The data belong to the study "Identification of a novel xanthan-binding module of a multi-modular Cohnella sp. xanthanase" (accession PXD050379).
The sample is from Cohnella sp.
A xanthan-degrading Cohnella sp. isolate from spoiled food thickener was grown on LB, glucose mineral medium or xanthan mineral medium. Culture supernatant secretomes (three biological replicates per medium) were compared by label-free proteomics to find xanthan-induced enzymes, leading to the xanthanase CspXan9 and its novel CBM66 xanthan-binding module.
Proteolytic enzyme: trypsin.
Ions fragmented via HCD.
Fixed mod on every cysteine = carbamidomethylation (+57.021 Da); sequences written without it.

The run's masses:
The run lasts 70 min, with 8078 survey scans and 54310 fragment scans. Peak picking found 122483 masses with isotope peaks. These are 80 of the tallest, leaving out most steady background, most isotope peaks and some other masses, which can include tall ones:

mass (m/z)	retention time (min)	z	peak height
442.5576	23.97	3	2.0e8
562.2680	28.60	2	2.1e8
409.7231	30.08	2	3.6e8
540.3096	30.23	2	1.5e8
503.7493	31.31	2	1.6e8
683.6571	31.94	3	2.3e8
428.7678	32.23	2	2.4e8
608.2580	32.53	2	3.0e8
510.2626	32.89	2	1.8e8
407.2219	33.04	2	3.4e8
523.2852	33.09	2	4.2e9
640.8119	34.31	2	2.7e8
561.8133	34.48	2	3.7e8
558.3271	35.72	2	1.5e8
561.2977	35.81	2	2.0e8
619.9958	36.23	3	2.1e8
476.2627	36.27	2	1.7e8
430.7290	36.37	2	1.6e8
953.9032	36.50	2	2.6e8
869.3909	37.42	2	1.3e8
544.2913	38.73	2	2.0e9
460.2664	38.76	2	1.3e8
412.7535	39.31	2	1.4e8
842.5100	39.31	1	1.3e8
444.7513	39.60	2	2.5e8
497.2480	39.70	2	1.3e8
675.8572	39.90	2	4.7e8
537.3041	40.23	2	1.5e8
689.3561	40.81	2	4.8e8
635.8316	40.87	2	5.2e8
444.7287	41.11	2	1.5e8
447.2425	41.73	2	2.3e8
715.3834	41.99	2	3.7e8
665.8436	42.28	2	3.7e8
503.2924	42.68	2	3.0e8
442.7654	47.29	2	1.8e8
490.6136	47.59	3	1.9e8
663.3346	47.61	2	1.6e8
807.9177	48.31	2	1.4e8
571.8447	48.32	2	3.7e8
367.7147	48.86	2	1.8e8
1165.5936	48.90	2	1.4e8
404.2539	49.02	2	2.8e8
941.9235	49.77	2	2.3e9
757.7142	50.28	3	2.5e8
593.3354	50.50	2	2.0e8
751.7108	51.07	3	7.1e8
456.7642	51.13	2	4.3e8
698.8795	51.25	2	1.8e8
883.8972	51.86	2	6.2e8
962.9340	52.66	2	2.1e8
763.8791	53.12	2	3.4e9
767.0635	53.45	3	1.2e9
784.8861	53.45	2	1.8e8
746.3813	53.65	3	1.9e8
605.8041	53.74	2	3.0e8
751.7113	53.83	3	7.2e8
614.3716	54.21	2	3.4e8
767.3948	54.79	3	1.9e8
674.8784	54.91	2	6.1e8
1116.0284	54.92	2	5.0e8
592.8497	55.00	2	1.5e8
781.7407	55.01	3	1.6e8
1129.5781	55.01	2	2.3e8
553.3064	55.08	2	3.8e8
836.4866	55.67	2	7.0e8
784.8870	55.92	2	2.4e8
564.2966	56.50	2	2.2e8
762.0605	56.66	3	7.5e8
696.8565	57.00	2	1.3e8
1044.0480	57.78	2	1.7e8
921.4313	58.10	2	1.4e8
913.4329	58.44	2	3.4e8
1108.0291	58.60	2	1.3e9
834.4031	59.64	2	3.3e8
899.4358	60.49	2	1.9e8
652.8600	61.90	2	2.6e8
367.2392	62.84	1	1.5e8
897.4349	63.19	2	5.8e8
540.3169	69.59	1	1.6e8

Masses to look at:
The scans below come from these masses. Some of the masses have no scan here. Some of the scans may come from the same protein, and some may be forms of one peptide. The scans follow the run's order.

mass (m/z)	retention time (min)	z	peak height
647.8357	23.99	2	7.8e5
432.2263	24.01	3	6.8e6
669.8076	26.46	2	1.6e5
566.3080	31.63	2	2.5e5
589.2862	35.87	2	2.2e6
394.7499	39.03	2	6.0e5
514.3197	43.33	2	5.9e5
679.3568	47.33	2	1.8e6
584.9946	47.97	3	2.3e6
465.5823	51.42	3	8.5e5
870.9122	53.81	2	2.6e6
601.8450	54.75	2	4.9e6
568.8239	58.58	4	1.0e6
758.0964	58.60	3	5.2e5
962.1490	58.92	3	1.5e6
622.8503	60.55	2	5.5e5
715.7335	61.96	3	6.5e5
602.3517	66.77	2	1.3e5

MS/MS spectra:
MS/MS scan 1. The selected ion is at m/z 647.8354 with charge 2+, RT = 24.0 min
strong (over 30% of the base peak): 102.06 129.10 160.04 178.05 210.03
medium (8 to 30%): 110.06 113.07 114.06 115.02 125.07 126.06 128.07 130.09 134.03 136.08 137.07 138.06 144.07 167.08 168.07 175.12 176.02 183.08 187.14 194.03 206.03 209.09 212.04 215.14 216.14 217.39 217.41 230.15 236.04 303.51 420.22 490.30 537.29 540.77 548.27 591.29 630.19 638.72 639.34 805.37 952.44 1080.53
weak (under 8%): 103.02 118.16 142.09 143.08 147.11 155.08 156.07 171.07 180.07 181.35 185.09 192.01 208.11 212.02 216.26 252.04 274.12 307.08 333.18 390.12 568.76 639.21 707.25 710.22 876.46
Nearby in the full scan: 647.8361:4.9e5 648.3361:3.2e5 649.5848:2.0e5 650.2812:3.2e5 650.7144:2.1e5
Explained peaks: 333.18 is y(3) | 548.27 is y(5) | 805.37 is y(7) | 952.44 is y(8) | 1080.53 is y(9) | 540.77 is y(9)^2 | 591.29 is y(10)^2 | 215.14 is b(2) | 490.30 is b(4) | 537.29 is b(9)-NH3^2 | 187.14 is a(2) | 102.06 is imm. E
Best candidate: ITKFEQQSKGE
Certainty: 0.85
Alternatives: something else, 0.15
Source protein: PspC domain-containing protein (KB449_21305, A0ABT6TLS7, Cohnella hashimotonis)

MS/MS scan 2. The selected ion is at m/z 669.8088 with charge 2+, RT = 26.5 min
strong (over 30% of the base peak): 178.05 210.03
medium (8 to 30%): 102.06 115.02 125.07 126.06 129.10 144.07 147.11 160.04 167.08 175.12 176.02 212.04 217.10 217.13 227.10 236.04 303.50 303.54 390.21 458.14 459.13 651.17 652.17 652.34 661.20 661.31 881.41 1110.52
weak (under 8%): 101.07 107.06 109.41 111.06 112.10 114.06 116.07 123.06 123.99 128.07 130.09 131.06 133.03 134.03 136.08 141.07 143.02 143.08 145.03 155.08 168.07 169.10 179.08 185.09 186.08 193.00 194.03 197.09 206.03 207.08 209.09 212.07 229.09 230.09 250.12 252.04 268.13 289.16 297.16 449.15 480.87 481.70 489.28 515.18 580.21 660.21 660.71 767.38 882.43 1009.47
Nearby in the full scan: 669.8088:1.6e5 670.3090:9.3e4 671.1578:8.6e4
Explained peaks: 175.12 is y(1) | 289.16 is y(2) | 390.21 is y(3) | 489.28 is y(4) | 652.34 is y(5) | 767.38 is y(6) | 881.41 is y(7) | 1009.47 is y(8) | 1110.52 is y(9) | 229.09 is b(2) | 212.07 is b(2)-NH3 | 101.07 is imm. Q | 136.08 is imm. Y
Best candidate: NNTQNDYVTNR
Certainty: 0.90
Source protein: Rqc2 homolog RqcH (rqcH, A0ABT6THY2, Cohnella hashimotonis)

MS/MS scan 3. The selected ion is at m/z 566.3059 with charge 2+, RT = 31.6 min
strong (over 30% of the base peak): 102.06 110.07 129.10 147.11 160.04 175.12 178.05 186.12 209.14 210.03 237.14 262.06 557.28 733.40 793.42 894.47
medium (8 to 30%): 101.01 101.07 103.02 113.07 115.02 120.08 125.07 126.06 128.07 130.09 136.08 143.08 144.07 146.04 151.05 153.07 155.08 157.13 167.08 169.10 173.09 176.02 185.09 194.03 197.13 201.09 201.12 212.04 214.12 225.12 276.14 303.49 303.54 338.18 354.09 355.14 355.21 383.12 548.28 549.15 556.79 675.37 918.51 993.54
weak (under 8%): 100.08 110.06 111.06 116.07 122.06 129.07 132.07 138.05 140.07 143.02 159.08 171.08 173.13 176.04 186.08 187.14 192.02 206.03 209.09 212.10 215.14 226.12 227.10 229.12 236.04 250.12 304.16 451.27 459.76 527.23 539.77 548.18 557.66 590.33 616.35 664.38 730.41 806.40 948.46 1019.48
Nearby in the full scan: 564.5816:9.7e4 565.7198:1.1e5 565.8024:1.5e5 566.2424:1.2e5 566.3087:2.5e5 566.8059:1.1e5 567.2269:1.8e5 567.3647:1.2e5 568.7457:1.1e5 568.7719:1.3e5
Explained peaks: 175.12 is y(1) | 894.47 is y(8) | 993.54 is y(9) | 237.14 is b(2) | 338.18 is b(3) | 793.42 is b(8) | 304.16 is y(5)-H2O^2 | 209.14 is a(2) | 557.28 is p-NH3^2 | 110.07 is imm. H | 136.08 is imm. Y
Best candidate: HVTPAISSYR selected as M+1
Certainty: 0.98
Source protein: Rqc2 homolog RqcH (rqcH, A0ABT6THY2, Cohnella hashimotonis)

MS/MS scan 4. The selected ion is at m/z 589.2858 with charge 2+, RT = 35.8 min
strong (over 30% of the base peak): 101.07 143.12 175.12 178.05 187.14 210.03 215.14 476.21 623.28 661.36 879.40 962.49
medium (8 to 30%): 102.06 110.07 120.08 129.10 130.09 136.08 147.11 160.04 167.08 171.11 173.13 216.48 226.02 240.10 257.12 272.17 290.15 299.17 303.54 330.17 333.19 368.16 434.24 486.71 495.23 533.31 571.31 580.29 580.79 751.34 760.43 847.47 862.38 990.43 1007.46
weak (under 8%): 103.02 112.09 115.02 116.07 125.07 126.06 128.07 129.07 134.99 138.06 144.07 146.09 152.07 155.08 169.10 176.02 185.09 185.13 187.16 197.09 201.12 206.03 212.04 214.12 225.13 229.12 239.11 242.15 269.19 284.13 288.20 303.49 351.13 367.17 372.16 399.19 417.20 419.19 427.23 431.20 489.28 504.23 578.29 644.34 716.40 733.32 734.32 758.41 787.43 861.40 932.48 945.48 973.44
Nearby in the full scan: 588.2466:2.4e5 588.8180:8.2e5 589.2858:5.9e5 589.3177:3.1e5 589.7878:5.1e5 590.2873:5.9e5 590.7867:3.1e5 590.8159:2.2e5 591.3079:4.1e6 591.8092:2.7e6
Explained peaks: 175.12 is y(1) | 290.15 is y(2) | 419.19 is y(3) | 476.21 is y(4) | 623.28 is y(5) | 751.34 is y(6) | 879.40 is y(7) | 1007.46 is y(8) | 504.23 is y(8)^2 | 171.11 is b(2) | 299.17 is b(3) | 427.23 is b(4) | 733.32 is y(6)-H2O | 734.32 is y(6)-NH3 | 367.17 is y(6)-H2O^2 | 861.40 is y(7)-H2O | 862.38 is y(7)-NH3 | 431.20 is y(7)-H2O^2 | 990.43 is y(8)-NH3 | 495.23 is y(8)-H2O^2 | 143.12 is a(2) | 101.07 is imm. Q | 102.06 is imm. E | 112.09 is imm. R-NH3 | 120.08 is imm. F
Best candidate: GLQQQFGEDR
Certainty: 0.99
Source protein: Alpha-ketoacid dehydrogenase subunit beta (KB449_10445, A0ABT6THG0, Cohnella hashimotonis)

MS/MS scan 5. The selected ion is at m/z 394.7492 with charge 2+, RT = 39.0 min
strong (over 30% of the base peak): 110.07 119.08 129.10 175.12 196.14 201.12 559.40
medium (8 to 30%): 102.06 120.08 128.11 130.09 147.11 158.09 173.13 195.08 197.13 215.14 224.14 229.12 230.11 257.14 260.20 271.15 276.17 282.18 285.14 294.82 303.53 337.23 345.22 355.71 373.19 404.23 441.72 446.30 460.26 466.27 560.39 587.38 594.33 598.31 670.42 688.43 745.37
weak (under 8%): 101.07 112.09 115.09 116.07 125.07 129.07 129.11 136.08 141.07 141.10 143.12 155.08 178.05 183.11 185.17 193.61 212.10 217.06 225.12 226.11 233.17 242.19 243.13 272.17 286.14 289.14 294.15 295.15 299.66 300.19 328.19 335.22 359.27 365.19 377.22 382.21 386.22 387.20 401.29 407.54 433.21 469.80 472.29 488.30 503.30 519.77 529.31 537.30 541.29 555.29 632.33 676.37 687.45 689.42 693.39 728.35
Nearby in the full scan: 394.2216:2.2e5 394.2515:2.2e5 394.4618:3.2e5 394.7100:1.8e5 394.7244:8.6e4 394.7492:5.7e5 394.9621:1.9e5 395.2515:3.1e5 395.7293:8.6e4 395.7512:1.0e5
Explained peaks: 147.11 is y(1) | 359.27 is y(3) | 587.38 is y(5) | 201.12 is b(2) | 300.19 is b(3) | 129.10 is y(1)-H2O | 130.09 is y(1)-NH3 | 183.11 is b(2)-H2O | 282.18 is b(3)-H2O | 173.13 is a(2) | 102.06 is imm. E
Best candidate: TVVELVK selected as M+1
Certainty: 0.40
Alternatives: TLGSIGIK, 0.05; something else, 0.55
Another sequence also explains some of the peaks.
Source protein: Chromosome segregation ATPase (DFP98_1639, A0A3D9HQN4, Cohnella phaseoli), if the peptide is right

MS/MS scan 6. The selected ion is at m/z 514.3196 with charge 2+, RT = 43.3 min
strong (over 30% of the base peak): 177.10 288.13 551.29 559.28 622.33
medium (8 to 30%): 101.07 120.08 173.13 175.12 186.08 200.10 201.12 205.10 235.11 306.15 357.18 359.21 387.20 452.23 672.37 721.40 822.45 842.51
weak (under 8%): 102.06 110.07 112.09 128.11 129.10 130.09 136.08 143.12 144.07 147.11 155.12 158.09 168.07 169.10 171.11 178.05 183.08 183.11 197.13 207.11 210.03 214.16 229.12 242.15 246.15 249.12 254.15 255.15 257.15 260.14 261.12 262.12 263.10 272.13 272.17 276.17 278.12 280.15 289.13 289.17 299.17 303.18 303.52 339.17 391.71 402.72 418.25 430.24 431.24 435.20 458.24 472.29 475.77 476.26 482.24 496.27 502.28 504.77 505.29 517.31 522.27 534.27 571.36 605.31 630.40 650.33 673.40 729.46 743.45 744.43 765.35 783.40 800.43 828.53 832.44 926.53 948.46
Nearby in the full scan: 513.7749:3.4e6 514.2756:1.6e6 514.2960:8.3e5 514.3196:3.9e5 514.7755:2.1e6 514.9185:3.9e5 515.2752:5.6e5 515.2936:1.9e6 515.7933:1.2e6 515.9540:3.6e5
Explained peaks: 175.12 is y(1) | 517.31 is y(5) | 630.40 is y(6) | 729.46 is y(7) | 828.53 is y(8) | 200.10 is b(2) | 299.17 is b(3) | 158.09 is y(1)-NH3 | 183.08 is b(2)-NH3 | 101.07 is imm. Q | 112.09 is imm. R-NH3
Best candidate: AQVVLVGVSR
Certainty: 0.90
Source protein: Putative pyruvate, phosphate dikinase regulatory protein (DFP98_101317, A0A3D9KRN5, Cohnella phaseoli)
Probable second peptide in the scan: GFTVAVYNR (2+), giving 205.10 is b(2) | 306.15 is b(3) | 452.23 is y(3) | 551.29 is y(4) | 622.33 is y(5) | 721.40 is y(6) | 822.45 is y(7)

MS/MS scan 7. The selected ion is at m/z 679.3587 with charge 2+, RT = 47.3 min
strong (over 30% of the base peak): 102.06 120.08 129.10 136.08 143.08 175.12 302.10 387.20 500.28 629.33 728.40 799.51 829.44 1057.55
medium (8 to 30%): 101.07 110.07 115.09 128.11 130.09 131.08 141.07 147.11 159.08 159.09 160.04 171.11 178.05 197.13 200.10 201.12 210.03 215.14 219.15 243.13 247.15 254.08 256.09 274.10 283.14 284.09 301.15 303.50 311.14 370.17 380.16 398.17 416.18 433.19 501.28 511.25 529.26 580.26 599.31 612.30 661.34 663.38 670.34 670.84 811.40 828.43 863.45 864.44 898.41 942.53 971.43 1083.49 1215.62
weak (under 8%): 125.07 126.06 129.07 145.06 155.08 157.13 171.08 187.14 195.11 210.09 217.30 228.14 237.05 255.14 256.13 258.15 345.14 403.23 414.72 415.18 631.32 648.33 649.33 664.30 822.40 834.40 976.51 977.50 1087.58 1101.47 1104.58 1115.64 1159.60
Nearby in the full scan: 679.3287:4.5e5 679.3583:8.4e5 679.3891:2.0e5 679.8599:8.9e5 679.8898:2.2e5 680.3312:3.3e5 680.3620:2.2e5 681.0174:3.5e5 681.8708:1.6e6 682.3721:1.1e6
Explained peaks: 175.12 is y(1) | 387.20 is y(3) | 500.28 is y(4) | 629.33 is y(5) | 728.40 is y(6) | 829.44 is y(7) | 942.53 is y(8) | 1057.55 is y(9) | 1215.62 is y(11) | 143.08 is b(2) | 200.10 is b(3) | 301.15 is b(4) | 416.18 is b(5) | 529.26 is b(6) | 370.17 is y(3)-NH3 | 599.31 is y(11)-H2O^2 | 125.07 is b(2)-H2O | 283.14 is b(4)-H2O | 398.17 is b(5)-H2O | 511.25 is b(6)-H2O | 612.30 is b(7)-H2O | 115.09 is a(2) | 670.34 is p-H2O^2 | 670.84 is p-NH3^2 | 101.07 is int. AG-CO | 129.07 is int. AG | 131.08 is int. GT-CO | 141.07 is int. GT-H2O | 159.08 is int. GT | 187.14 is int. LT-CO | 197.13 is int. LT-H2O | 201.12 is int. TV | 215.14 is int. LT | 243.13 is int. EL | 256.09 is int. GTD-H2O | 274.10 is int. GTD | 345.14 is int. AGTD | 102.06 is imm. E
Best candidate: AAGTDLTVELPDR
Certainty: 0.99
Source protein: Aminopeptidase (KB449_16580, A0ABT6TIN9, Cohnella hashimotonis)

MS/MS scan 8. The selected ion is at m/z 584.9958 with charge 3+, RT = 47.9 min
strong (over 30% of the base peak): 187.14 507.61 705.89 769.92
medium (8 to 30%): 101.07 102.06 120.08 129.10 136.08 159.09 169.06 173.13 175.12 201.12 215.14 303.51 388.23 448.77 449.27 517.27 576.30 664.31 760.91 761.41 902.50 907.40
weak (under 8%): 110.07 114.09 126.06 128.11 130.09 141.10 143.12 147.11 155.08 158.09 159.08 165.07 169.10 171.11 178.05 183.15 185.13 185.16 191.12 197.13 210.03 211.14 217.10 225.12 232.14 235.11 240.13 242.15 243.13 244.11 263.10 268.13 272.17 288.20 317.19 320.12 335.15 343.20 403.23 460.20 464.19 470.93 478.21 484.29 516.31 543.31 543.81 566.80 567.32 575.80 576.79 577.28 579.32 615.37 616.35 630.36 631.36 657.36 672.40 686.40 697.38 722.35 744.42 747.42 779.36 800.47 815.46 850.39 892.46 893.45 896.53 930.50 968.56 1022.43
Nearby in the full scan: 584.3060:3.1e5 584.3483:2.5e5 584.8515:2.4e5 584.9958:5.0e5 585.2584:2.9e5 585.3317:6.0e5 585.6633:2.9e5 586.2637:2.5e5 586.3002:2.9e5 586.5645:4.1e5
Explained peaks: 175.12 is y(1) | 317.19 is y(3) | 388.23 is y(4) | 517.27 is y(5) | 630.36 is y(6) | 800.47 is y(8) | 543.31 is y(10)^2 | 657.36 is y(12)^2 | 705.89 is y(13)^2 | 470.93 is y(13)^3 | 769.92 is y(14)^2 | 215.14 is b(2) | 343.20 is b(3) | 158.09 is y(1)-NH3 | 697.38 is y(13)-NH3^2 | 760.91 is y(14)-H2O^2 | 761.41 is y(14)-NH3^2 | 197.13 is b(2)-H2O | 187.14 is a(2) | 579.32 is p-NH3^3 | 143.12 is int. GI-CO | 171.11 is int. GI | 183.15 is int. PL-CO | 211.14 is int. PL | 225.12 is int. LE-H2O | 242.15 is int. IQ | 243.13 is int. LE | 101.07 is imm. Q | 102.06 is imm. E
Best candidate: TIQPLDREGILEAAAR
Certainty: 0.99
Source protein: Alpha-ketoacid dehydrogenase subunit beta (KB449_10445, A0ABT6THG0, Cohnella hashimotonis)
Probable second peptide in the scan: FDGWSIECR (2+), giving 263.10 is b(2) | 320.12 is b(3) | 464.19 is y(3) | 577.28 is y(4) | 664.31 is y(5) | 850.39 is y(6)

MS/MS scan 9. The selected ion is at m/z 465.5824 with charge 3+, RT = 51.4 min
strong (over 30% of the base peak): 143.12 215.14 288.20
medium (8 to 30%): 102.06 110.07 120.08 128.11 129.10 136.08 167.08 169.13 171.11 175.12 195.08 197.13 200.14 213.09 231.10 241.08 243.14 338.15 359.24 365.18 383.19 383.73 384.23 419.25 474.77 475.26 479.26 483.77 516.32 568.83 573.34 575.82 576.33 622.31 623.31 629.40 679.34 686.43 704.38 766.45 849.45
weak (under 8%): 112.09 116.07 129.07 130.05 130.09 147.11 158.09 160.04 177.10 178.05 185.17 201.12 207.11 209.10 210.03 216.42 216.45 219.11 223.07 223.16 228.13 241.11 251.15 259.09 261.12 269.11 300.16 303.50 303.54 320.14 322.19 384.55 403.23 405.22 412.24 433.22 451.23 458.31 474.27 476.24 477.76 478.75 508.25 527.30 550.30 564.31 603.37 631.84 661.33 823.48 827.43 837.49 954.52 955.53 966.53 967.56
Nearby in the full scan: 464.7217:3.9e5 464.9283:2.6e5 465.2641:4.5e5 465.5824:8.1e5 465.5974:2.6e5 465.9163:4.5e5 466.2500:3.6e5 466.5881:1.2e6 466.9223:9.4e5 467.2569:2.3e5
Explained peaks: 175.12 is y(1) | 288.20 is y(2) | 403.23 is y(3) | 516.32 is y(4) | 629.40 is y(5) | 766.45 is y(6) | 383.73 is y(6)^2 | 837.49 is y(7) | 419.25 is y(7)^2 | 483.77 is y(8)^2 | 568.83 is y(10)^2 | 259.09 is b(2) | 158.09 is y(1)-NH3 | 474.77 is y(8)-H2O^2 | 475.26 is y(8)-NH3^2 | 241.08 is b(2)-H2O | 102.06 is a(1) | 231.10 is a(2) | 300.16 is int. EGI | 320.14 is int. EAH-H2O | 322.19 is int. AHI | 338.15 is int. EAH | 451.23 is int. IEAH | 479.26 is int. HILD | 110.07 is imm. H | 112.09 is imm. R-NH3
Best candidate: EEGIEAHILDLR
Certainty: 0.99
Source protein: Alpha-ketoacid dehydrogenase subunit beta (KB449_10445, A0ABT6THG0, Cohnella hashimotonis)

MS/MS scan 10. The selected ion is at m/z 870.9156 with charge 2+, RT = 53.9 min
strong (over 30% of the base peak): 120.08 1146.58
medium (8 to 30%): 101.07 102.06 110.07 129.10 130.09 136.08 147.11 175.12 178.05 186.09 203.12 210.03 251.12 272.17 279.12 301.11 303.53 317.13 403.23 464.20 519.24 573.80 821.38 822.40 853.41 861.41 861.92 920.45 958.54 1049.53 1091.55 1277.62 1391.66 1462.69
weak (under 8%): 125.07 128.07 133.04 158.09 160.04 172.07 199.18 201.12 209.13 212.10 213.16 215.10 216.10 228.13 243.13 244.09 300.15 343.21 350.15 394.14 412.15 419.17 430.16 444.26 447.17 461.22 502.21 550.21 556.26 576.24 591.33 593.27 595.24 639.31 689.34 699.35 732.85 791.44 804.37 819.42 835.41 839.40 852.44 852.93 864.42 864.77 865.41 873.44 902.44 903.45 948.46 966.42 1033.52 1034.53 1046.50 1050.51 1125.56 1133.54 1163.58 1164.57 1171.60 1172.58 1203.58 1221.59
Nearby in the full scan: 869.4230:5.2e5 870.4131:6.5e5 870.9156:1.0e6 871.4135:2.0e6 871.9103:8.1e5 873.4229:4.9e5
Explained peaks: 175.12 is y(1) | 272.17 is y(2) | 343.21 is y(3) | 444.26 is y(4) | 591.33 is y(5) | 1049.53 is y(9) | 1146.58 is y(10) | 573.80 is y(10)^2 | 1277.62 is y(11) | 639.31 is y(11)^2 | 1391.66 is y(12) | 1462.69 is y(13) | 279.12 is b(2) | 350.15 is b(3) | 464.20 is b(4) | 595.24 is b(5) | 158.09 is y(1)-NH3 | 447.17 is b(4)-NH3 | 251.12 is a(2) | 317.13 is int. MAN | 102.06 is imm. E | 120.08 is imm. F
Best candidate: FMANMPTEEVFTAPR
Certainty: 0.99
Source protein: Aminopeptidase (KB449_16580, A0ABT6TIN9, Cohnella hashimotonis)

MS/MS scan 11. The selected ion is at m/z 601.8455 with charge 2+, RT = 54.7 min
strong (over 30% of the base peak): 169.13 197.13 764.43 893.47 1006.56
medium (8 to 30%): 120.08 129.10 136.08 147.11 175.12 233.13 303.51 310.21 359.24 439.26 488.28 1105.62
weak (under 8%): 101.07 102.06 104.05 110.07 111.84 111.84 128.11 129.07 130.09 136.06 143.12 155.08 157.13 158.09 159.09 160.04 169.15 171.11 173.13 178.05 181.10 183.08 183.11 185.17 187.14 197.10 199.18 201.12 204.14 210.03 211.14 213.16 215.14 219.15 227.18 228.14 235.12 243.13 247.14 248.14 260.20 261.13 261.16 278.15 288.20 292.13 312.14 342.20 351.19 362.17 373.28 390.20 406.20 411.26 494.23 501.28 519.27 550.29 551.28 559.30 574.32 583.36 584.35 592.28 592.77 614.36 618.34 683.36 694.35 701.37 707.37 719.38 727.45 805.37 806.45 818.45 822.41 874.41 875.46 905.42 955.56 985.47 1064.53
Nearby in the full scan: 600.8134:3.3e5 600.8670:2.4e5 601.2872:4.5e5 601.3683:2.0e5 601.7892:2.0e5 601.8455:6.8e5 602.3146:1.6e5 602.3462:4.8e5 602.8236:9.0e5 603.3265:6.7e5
Explained peaks: 175.12 is y(1) | 288.20 is y(2) | 359.24 is y(3) | 488.28 is y(4) | 764.43 is y(6) | 893.47 is y(7) | 1006.56 is y(8) | 1105.62 is y(9) | 197.13 is b(2) | 310.21 is b(3) | 439.26 is b(4) | 158.09 is y(1)-NH3 | 583.36 is y(5)-H2O | 875.46 is y(7)-H2O | 169.13 is a(2) | 411.26 is a(4) | 185.17 is int. VI-CO | 213.16 is int. VI | 215.14 is int. IE-CO | 243.13 is int. IE | 342.20 is int. VIE | 406.20 is int. IEY | 102.06 is imm. E | 136.08 is imm. Y
Best candidate: PVIEYIEAIR
Certainty: 0.99
Source protein: a variant or close relative of Alpha-ketoacid dehydrogenase subunit beta (KB449_10445, A0ABT6THG0, Cohnella hashimotonis)

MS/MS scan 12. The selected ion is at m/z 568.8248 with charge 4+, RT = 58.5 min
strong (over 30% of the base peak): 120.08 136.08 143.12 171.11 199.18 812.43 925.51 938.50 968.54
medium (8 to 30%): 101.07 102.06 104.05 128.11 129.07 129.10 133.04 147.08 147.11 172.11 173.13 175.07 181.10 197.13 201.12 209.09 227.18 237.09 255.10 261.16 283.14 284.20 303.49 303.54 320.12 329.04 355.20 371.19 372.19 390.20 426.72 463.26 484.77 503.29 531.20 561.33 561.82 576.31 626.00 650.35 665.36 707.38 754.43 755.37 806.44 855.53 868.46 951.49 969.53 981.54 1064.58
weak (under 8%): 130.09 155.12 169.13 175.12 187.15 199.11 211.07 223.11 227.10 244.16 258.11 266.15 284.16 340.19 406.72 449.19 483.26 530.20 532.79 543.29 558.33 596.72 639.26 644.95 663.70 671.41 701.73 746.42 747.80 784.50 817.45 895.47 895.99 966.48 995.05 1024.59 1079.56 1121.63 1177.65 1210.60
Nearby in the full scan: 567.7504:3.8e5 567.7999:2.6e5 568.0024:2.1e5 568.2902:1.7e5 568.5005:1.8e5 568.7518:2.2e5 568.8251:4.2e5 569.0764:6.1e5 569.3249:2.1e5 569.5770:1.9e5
Explained peaks: 147.11 is y(1) | 665.36 is y(5) | 812.43 is y(6) | 406.72 is y(6)^2 | 925.51 is y(7) | 463.26 is y(7)^2 | 1024.59 is y(8) | 1121.63 is y(9) | 561.33 is y(9)^2 | 938.50 is y(16)^2 | 626.00 is y(16)^3 | 995.05 is y(17)^2 | 663.70 is y(17)^3 | 171.11 is b(2) | 284.20 is b(3) | 129.10 is y(1)-H2O | 130.09 is y(1)-NH3 | 143.12 is a(2) | 372.19 is int. ENK | 102.06 is imm. E | 120.08 is imm. F
Best candidate: GLLISAIRDPDPVIFFENKK
Certainty: 0.90
Source protein: Alpha-ketoacid dehydrogenase subunit beta (KB449_10445, A0ABT6THG0, Cohnella hashimotonis)

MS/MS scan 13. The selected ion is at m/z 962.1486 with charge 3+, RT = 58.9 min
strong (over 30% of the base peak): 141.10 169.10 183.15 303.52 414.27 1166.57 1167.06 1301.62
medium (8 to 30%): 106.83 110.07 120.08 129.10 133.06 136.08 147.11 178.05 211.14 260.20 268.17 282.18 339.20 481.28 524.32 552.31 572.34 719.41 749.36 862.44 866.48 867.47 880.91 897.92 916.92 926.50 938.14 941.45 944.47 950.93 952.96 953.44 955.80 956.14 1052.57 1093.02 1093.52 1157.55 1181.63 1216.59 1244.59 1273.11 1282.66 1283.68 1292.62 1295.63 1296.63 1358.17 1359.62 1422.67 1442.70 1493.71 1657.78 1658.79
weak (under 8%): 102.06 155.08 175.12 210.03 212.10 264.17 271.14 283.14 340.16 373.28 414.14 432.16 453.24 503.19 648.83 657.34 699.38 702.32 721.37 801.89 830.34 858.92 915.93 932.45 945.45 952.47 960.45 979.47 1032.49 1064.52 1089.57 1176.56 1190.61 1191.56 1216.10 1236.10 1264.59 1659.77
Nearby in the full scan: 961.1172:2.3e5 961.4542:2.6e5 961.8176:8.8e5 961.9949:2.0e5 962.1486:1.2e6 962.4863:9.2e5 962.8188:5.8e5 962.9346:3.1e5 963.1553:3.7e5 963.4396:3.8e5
Explained peaks: 147.11 is y(1) | 260.20 is y(2) | 414.27 is y(4) | 572.34 is y(6) | 719.41 is y(7) | 866.48 is y(8) | 1052.57 is y(10) | 1181.63 is y(11) | 1282.66 is y(12) | 1442.70 is y(13) | 1657.78 is y(15) | 897.92 is y(16)^2 | 979.47 is y(17)^2 | 1064.52 is y(19)^2 | 1093.02 is y(20)^2 | 1166.57 is y(21)^2 | 1216.10 is y(22)^2 | 1244.59 is y(23)^2 | 1273.11 is y(24)^2 | 1301.62 is y(25)^2 | 1358.17 is y(26)^2 | 938.14 is y(27)^3 | 169.10 is b(2) | 282.18 is b(3) | 339.20 is b(4) | 453.24 is b(6) | 552.31 is b(7) | 699.38 is b(8) | 926.50 is b(11) | 1089.57 is b(12) | 657.34 is b(14)^2 | 721.37 is b(15)^2 | 129.10 is y(1)-H2O | 1157.55 is y(21)-H2O^2 | 1236.10 is y(23)-NH3^2 | 1264.59 is y(24)-NH3^2 | 1292.62 is y(25)-H2O^2 | 264.17 is b(3)-H2O | 1295.63 is b(14)-H2O | 950.93 is b(19)-H2O^2 | 1176.56 is b(23)-NH3^2 | 141.10 is a(2) | 524.32 is a(7) | 955.80 is p-H2O^3 | 956.14 is p-NH3^3 | 155.08 is int. PG | 183.15 is int. PI-CO | 211.14 is int. PI | 268.17 is int. PIG | 271.14 is int. GGGV | 481.28 is int. PIGGGV | 102.06 is imm. E | 110.07 is imm. H | 120.08 is imm. F | 136.08 is imm. Y | 1093.52 is y(20)^2 13C | 1216.59 is y(22)^2 13C | 1296.63 is b(14)-H2O 13C | 1658.79 is y(15) 13C
Best candidate: APIGGGVFGGLYHSQCTESVFFGTPGLK selected as M+1
Certainty: 0.99
Source protein: Alpha-ketoacid dehydrogenase subunit beta (KB449_10445, A0ABT6THG0, Cohnella hashimotonis)

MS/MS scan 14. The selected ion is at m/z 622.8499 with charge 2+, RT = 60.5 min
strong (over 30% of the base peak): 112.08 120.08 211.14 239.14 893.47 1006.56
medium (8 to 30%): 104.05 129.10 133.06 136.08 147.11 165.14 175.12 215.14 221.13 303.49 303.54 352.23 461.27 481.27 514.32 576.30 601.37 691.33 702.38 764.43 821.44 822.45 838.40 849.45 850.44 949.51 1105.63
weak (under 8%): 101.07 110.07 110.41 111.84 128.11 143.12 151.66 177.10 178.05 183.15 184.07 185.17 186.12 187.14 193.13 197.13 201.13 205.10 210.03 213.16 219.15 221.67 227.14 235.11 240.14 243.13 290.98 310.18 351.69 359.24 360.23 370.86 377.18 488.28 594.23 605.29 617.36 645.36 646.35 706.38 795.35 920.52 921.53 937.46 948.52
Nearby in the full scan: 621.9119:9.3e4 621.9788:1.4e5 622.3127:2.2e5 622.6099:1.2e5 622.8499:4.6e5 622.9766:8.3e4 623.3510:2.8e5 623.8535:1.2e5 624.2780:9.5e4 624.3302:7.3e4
Against scan 11, the neutral mass is about 42.01 Da heavier. Shared peaks include that scan's y(1), y(3), y(4), y(6), y(7), y(8) and y(9). Shifted by that mass: that scan's b(2) to 239.14, b(3) to 352.23, b(4) to 481.27.
Explained peaks: 175.12 is y(1) | 359.24 is y(3) | 488.28 is y(4) | 601.37 is y(5) | 764.43 is y(6) | 893.47 is y(7) | 1006.56 is y(8) | 1105.63 is y(9) | 239.14 is b(2) | 352.23 is b(3) | 481.27 is b(4) | 221.13 is b(2)-H2O | 112.08 is a(1) | 211.14 is a(2) | 185.17 is int. VI-CO | 213.16 is int. VI | 215.14 is int. IE-CO | 243.13 is int. IE | 136.08 is imm. Y
Best candidate: [Acetyl]-PVIEYIEAIR
Certainty: 0.99
Source protein: a variant or close relative of Alpha-ketoacid dehydrogenase subunit beta (KB449_10445, A0ABT6THG0, Cohnella hashimotonis)

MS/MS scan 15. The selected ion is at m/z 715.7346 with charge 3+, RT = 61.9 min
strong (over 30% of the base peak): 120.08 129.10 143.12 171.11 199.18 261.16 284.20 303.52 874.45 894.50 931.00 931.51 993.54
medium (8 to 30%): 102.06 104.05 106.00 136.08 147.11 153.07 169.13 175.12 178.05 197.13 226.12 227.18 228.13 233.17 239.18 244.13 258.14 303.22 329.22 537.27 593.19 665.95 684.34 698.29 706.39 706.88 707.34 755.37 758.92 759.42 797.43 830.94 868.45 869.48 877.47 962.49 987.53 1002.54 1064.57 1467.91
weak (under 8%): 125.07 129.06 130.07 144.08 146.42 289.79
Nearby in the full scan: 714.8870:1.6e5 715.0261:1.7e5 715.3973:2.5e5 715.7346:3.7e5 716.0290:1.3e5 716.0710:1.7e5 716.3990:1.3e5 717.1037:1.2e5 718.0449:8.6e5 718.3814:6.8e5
Explained peaks: 147.11 is y(1) | 261.16 is y(2) | 537.27 is y(4) | 684.34 is y(5) | 797.43 is y(6) | 993.54 is y(8) | 830.94 is y(14)^2 | 874.45 is y(15)^2 | 931.00 is y(16)^2 | 987.53 is y(17)^2 | 171.11 is b(2) | 284.20 is b(3) | 129.10 is y(1)-H2O | 244.13 is y(2)-NH3 | 869.48 is b(16)-NH3^2 | 143.12 is a(2) | 169.13 is int. PV-CO | 197.13 is int. PV | 199.18 is int. LL-CO | 227.18 is int. LL | 102.06 is imm. E | 120.08 is imm. F | 931.51 is y(16)^2 13C
Best candidate: GLLISAIRDPDPVIFFENK selected as M+1
Certainty: 0.99
Source protein: Alpha-ketoacid dehydrogenase subunit beta (KB449_10445, A0ABT6THG0, Cohnella hashimotonis)

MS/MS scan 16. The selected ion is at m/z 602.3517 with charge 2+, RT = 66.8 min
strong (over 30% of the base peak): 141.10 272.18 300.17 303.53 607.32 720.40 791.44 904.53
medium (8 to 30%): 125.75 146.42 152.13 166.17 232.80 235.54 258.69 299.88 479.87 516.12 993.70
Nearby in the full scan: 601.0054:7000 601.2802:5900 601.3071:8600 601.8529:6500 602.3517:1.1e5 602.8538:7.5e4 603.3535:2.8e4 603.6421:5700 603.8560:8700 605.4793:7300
Explained peaks: 607.32 is y(5) | 720.40 is y(6) | 791.44 is y(7) | 904.53 is y(8) | 300.17 is b(2) | 272.18 is a(2)
Best candidate: LWLAIFDAVR
Certainty: 0.90
Source protein: Aminopeptidase (KB449_16580, A0ABT6TIN9, Cohnella hashimotonis)

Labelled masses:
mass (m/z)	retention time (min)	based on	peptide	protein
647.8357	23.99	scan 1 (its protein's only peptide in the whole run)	ITKFEQQSKGE	PspC domain-containing protein (A0ABT6TLS7) (rests on one peptide)
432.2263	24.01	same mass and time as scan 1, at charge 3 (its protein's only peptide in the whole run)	ITKFEQQSKGE	PspC domain-containing protein (A0ABT6TLS7) (rests on one peptide)
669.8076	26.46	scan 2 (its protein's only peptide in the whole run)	NNTQNDYVTNR	rqcH (rests on one peptide)
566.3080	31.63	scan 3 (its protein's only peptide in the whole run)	HVTPAISSYR selected as M+1	rqcH (rests on one peptide)
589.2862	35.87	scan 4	GLQQQFGEDR	Alpha-ketoacid dehydrogenase subunit beta (A0ABT6THG0)
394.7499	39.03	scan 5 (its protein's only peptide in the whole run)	TVVELVK selected as M+1 (only a guess)	Chromosome segregation ATPase (A0A3D9HQN4), if the peptide is right (rests on one peptide)
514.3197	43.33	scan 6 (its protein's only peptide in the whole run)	AQVVLVGVSR	Putative pyruvate, phosphate dikinase regulatory protein (A0A3D9KRN5) (rests on one peptide)
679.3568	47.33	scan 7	AAGTDLTVELPDR	Aminopeptidase (A0ABT6TIN9)
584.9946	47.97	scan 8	TIQPLDREGILEAAAR	Alpha-ketoacid dehydrogenase subunit beta (A0ABT6THG0)
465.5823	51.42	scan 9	EEGIEAHILDLR	Alpha-ketoacid dehydrogenase subunit beta (A0ABT6THG0)
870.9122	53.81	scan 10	FMANMPTEEVFTAPR	Aminopeptidase (A0ABT6TIN9)
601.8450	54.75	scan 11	PVIEYIEAIR	a variant or close relative of Alpha-ketoacid dehydrogenase subunit beta (A0ABT6THG0)
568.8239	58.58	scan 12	GLLISAIRDPDPVIFFENKK	Alpha-ketoacid dehydrogenase subunit beta (A0ABT6THG0)
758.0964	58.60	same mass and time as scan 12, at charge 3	GLLISAIRDPDPVIFFENKK	Alpha-ketoacid dehydrogenase subunit beta (A0ABT6THG0)
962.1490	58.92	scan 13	APIGGGVFGGLYHSQCTESVFFGTPGLK selected as M+1	Alpha-ketoacid dehydrogenase subunit beta (A0ABT6THG0)
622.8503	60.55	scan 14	[Acetyl]-PVIEYIEAIR	a variant or close relative of Alpha-ketoacid dehydrogenase subunit beta (A0ABT6THG0)
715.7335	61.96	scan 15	GLLISAIRDPDPVIFFENK selected as M+1	Alpha-ketoacid dehydrogenase subunit beta (A0ABT6THG0)
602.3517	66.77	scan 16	LWLAIFDAVR	Aminopeptidase (A0ABT6TIN9)

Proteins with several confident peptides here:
- Scans 2 and 3: 2 peptides of Rqc2 homolog RqcH (rqcH, A0ABT6THY2, Cohnella hashimotonis). These scans cover residues 144-153 and 468-478 of its 576 residues.
- Scans 4, 8, 9, 11, 12, 13, 14 and 15: 7 peptides of Alpha-ketoacid dehydrogenase subunit beta (KB449_10445, A0ABT6THG0, Cohnella hashimotonis) or of its close relatives.
- Scans 7, 10 and 16: 3 peptides of Aminopeptidase (KB449_16580, A0ABT6TIN9, Cohnella hashimotonis). These scans cover residues 169-178, 214-226 and 242-256 of its 409 residues.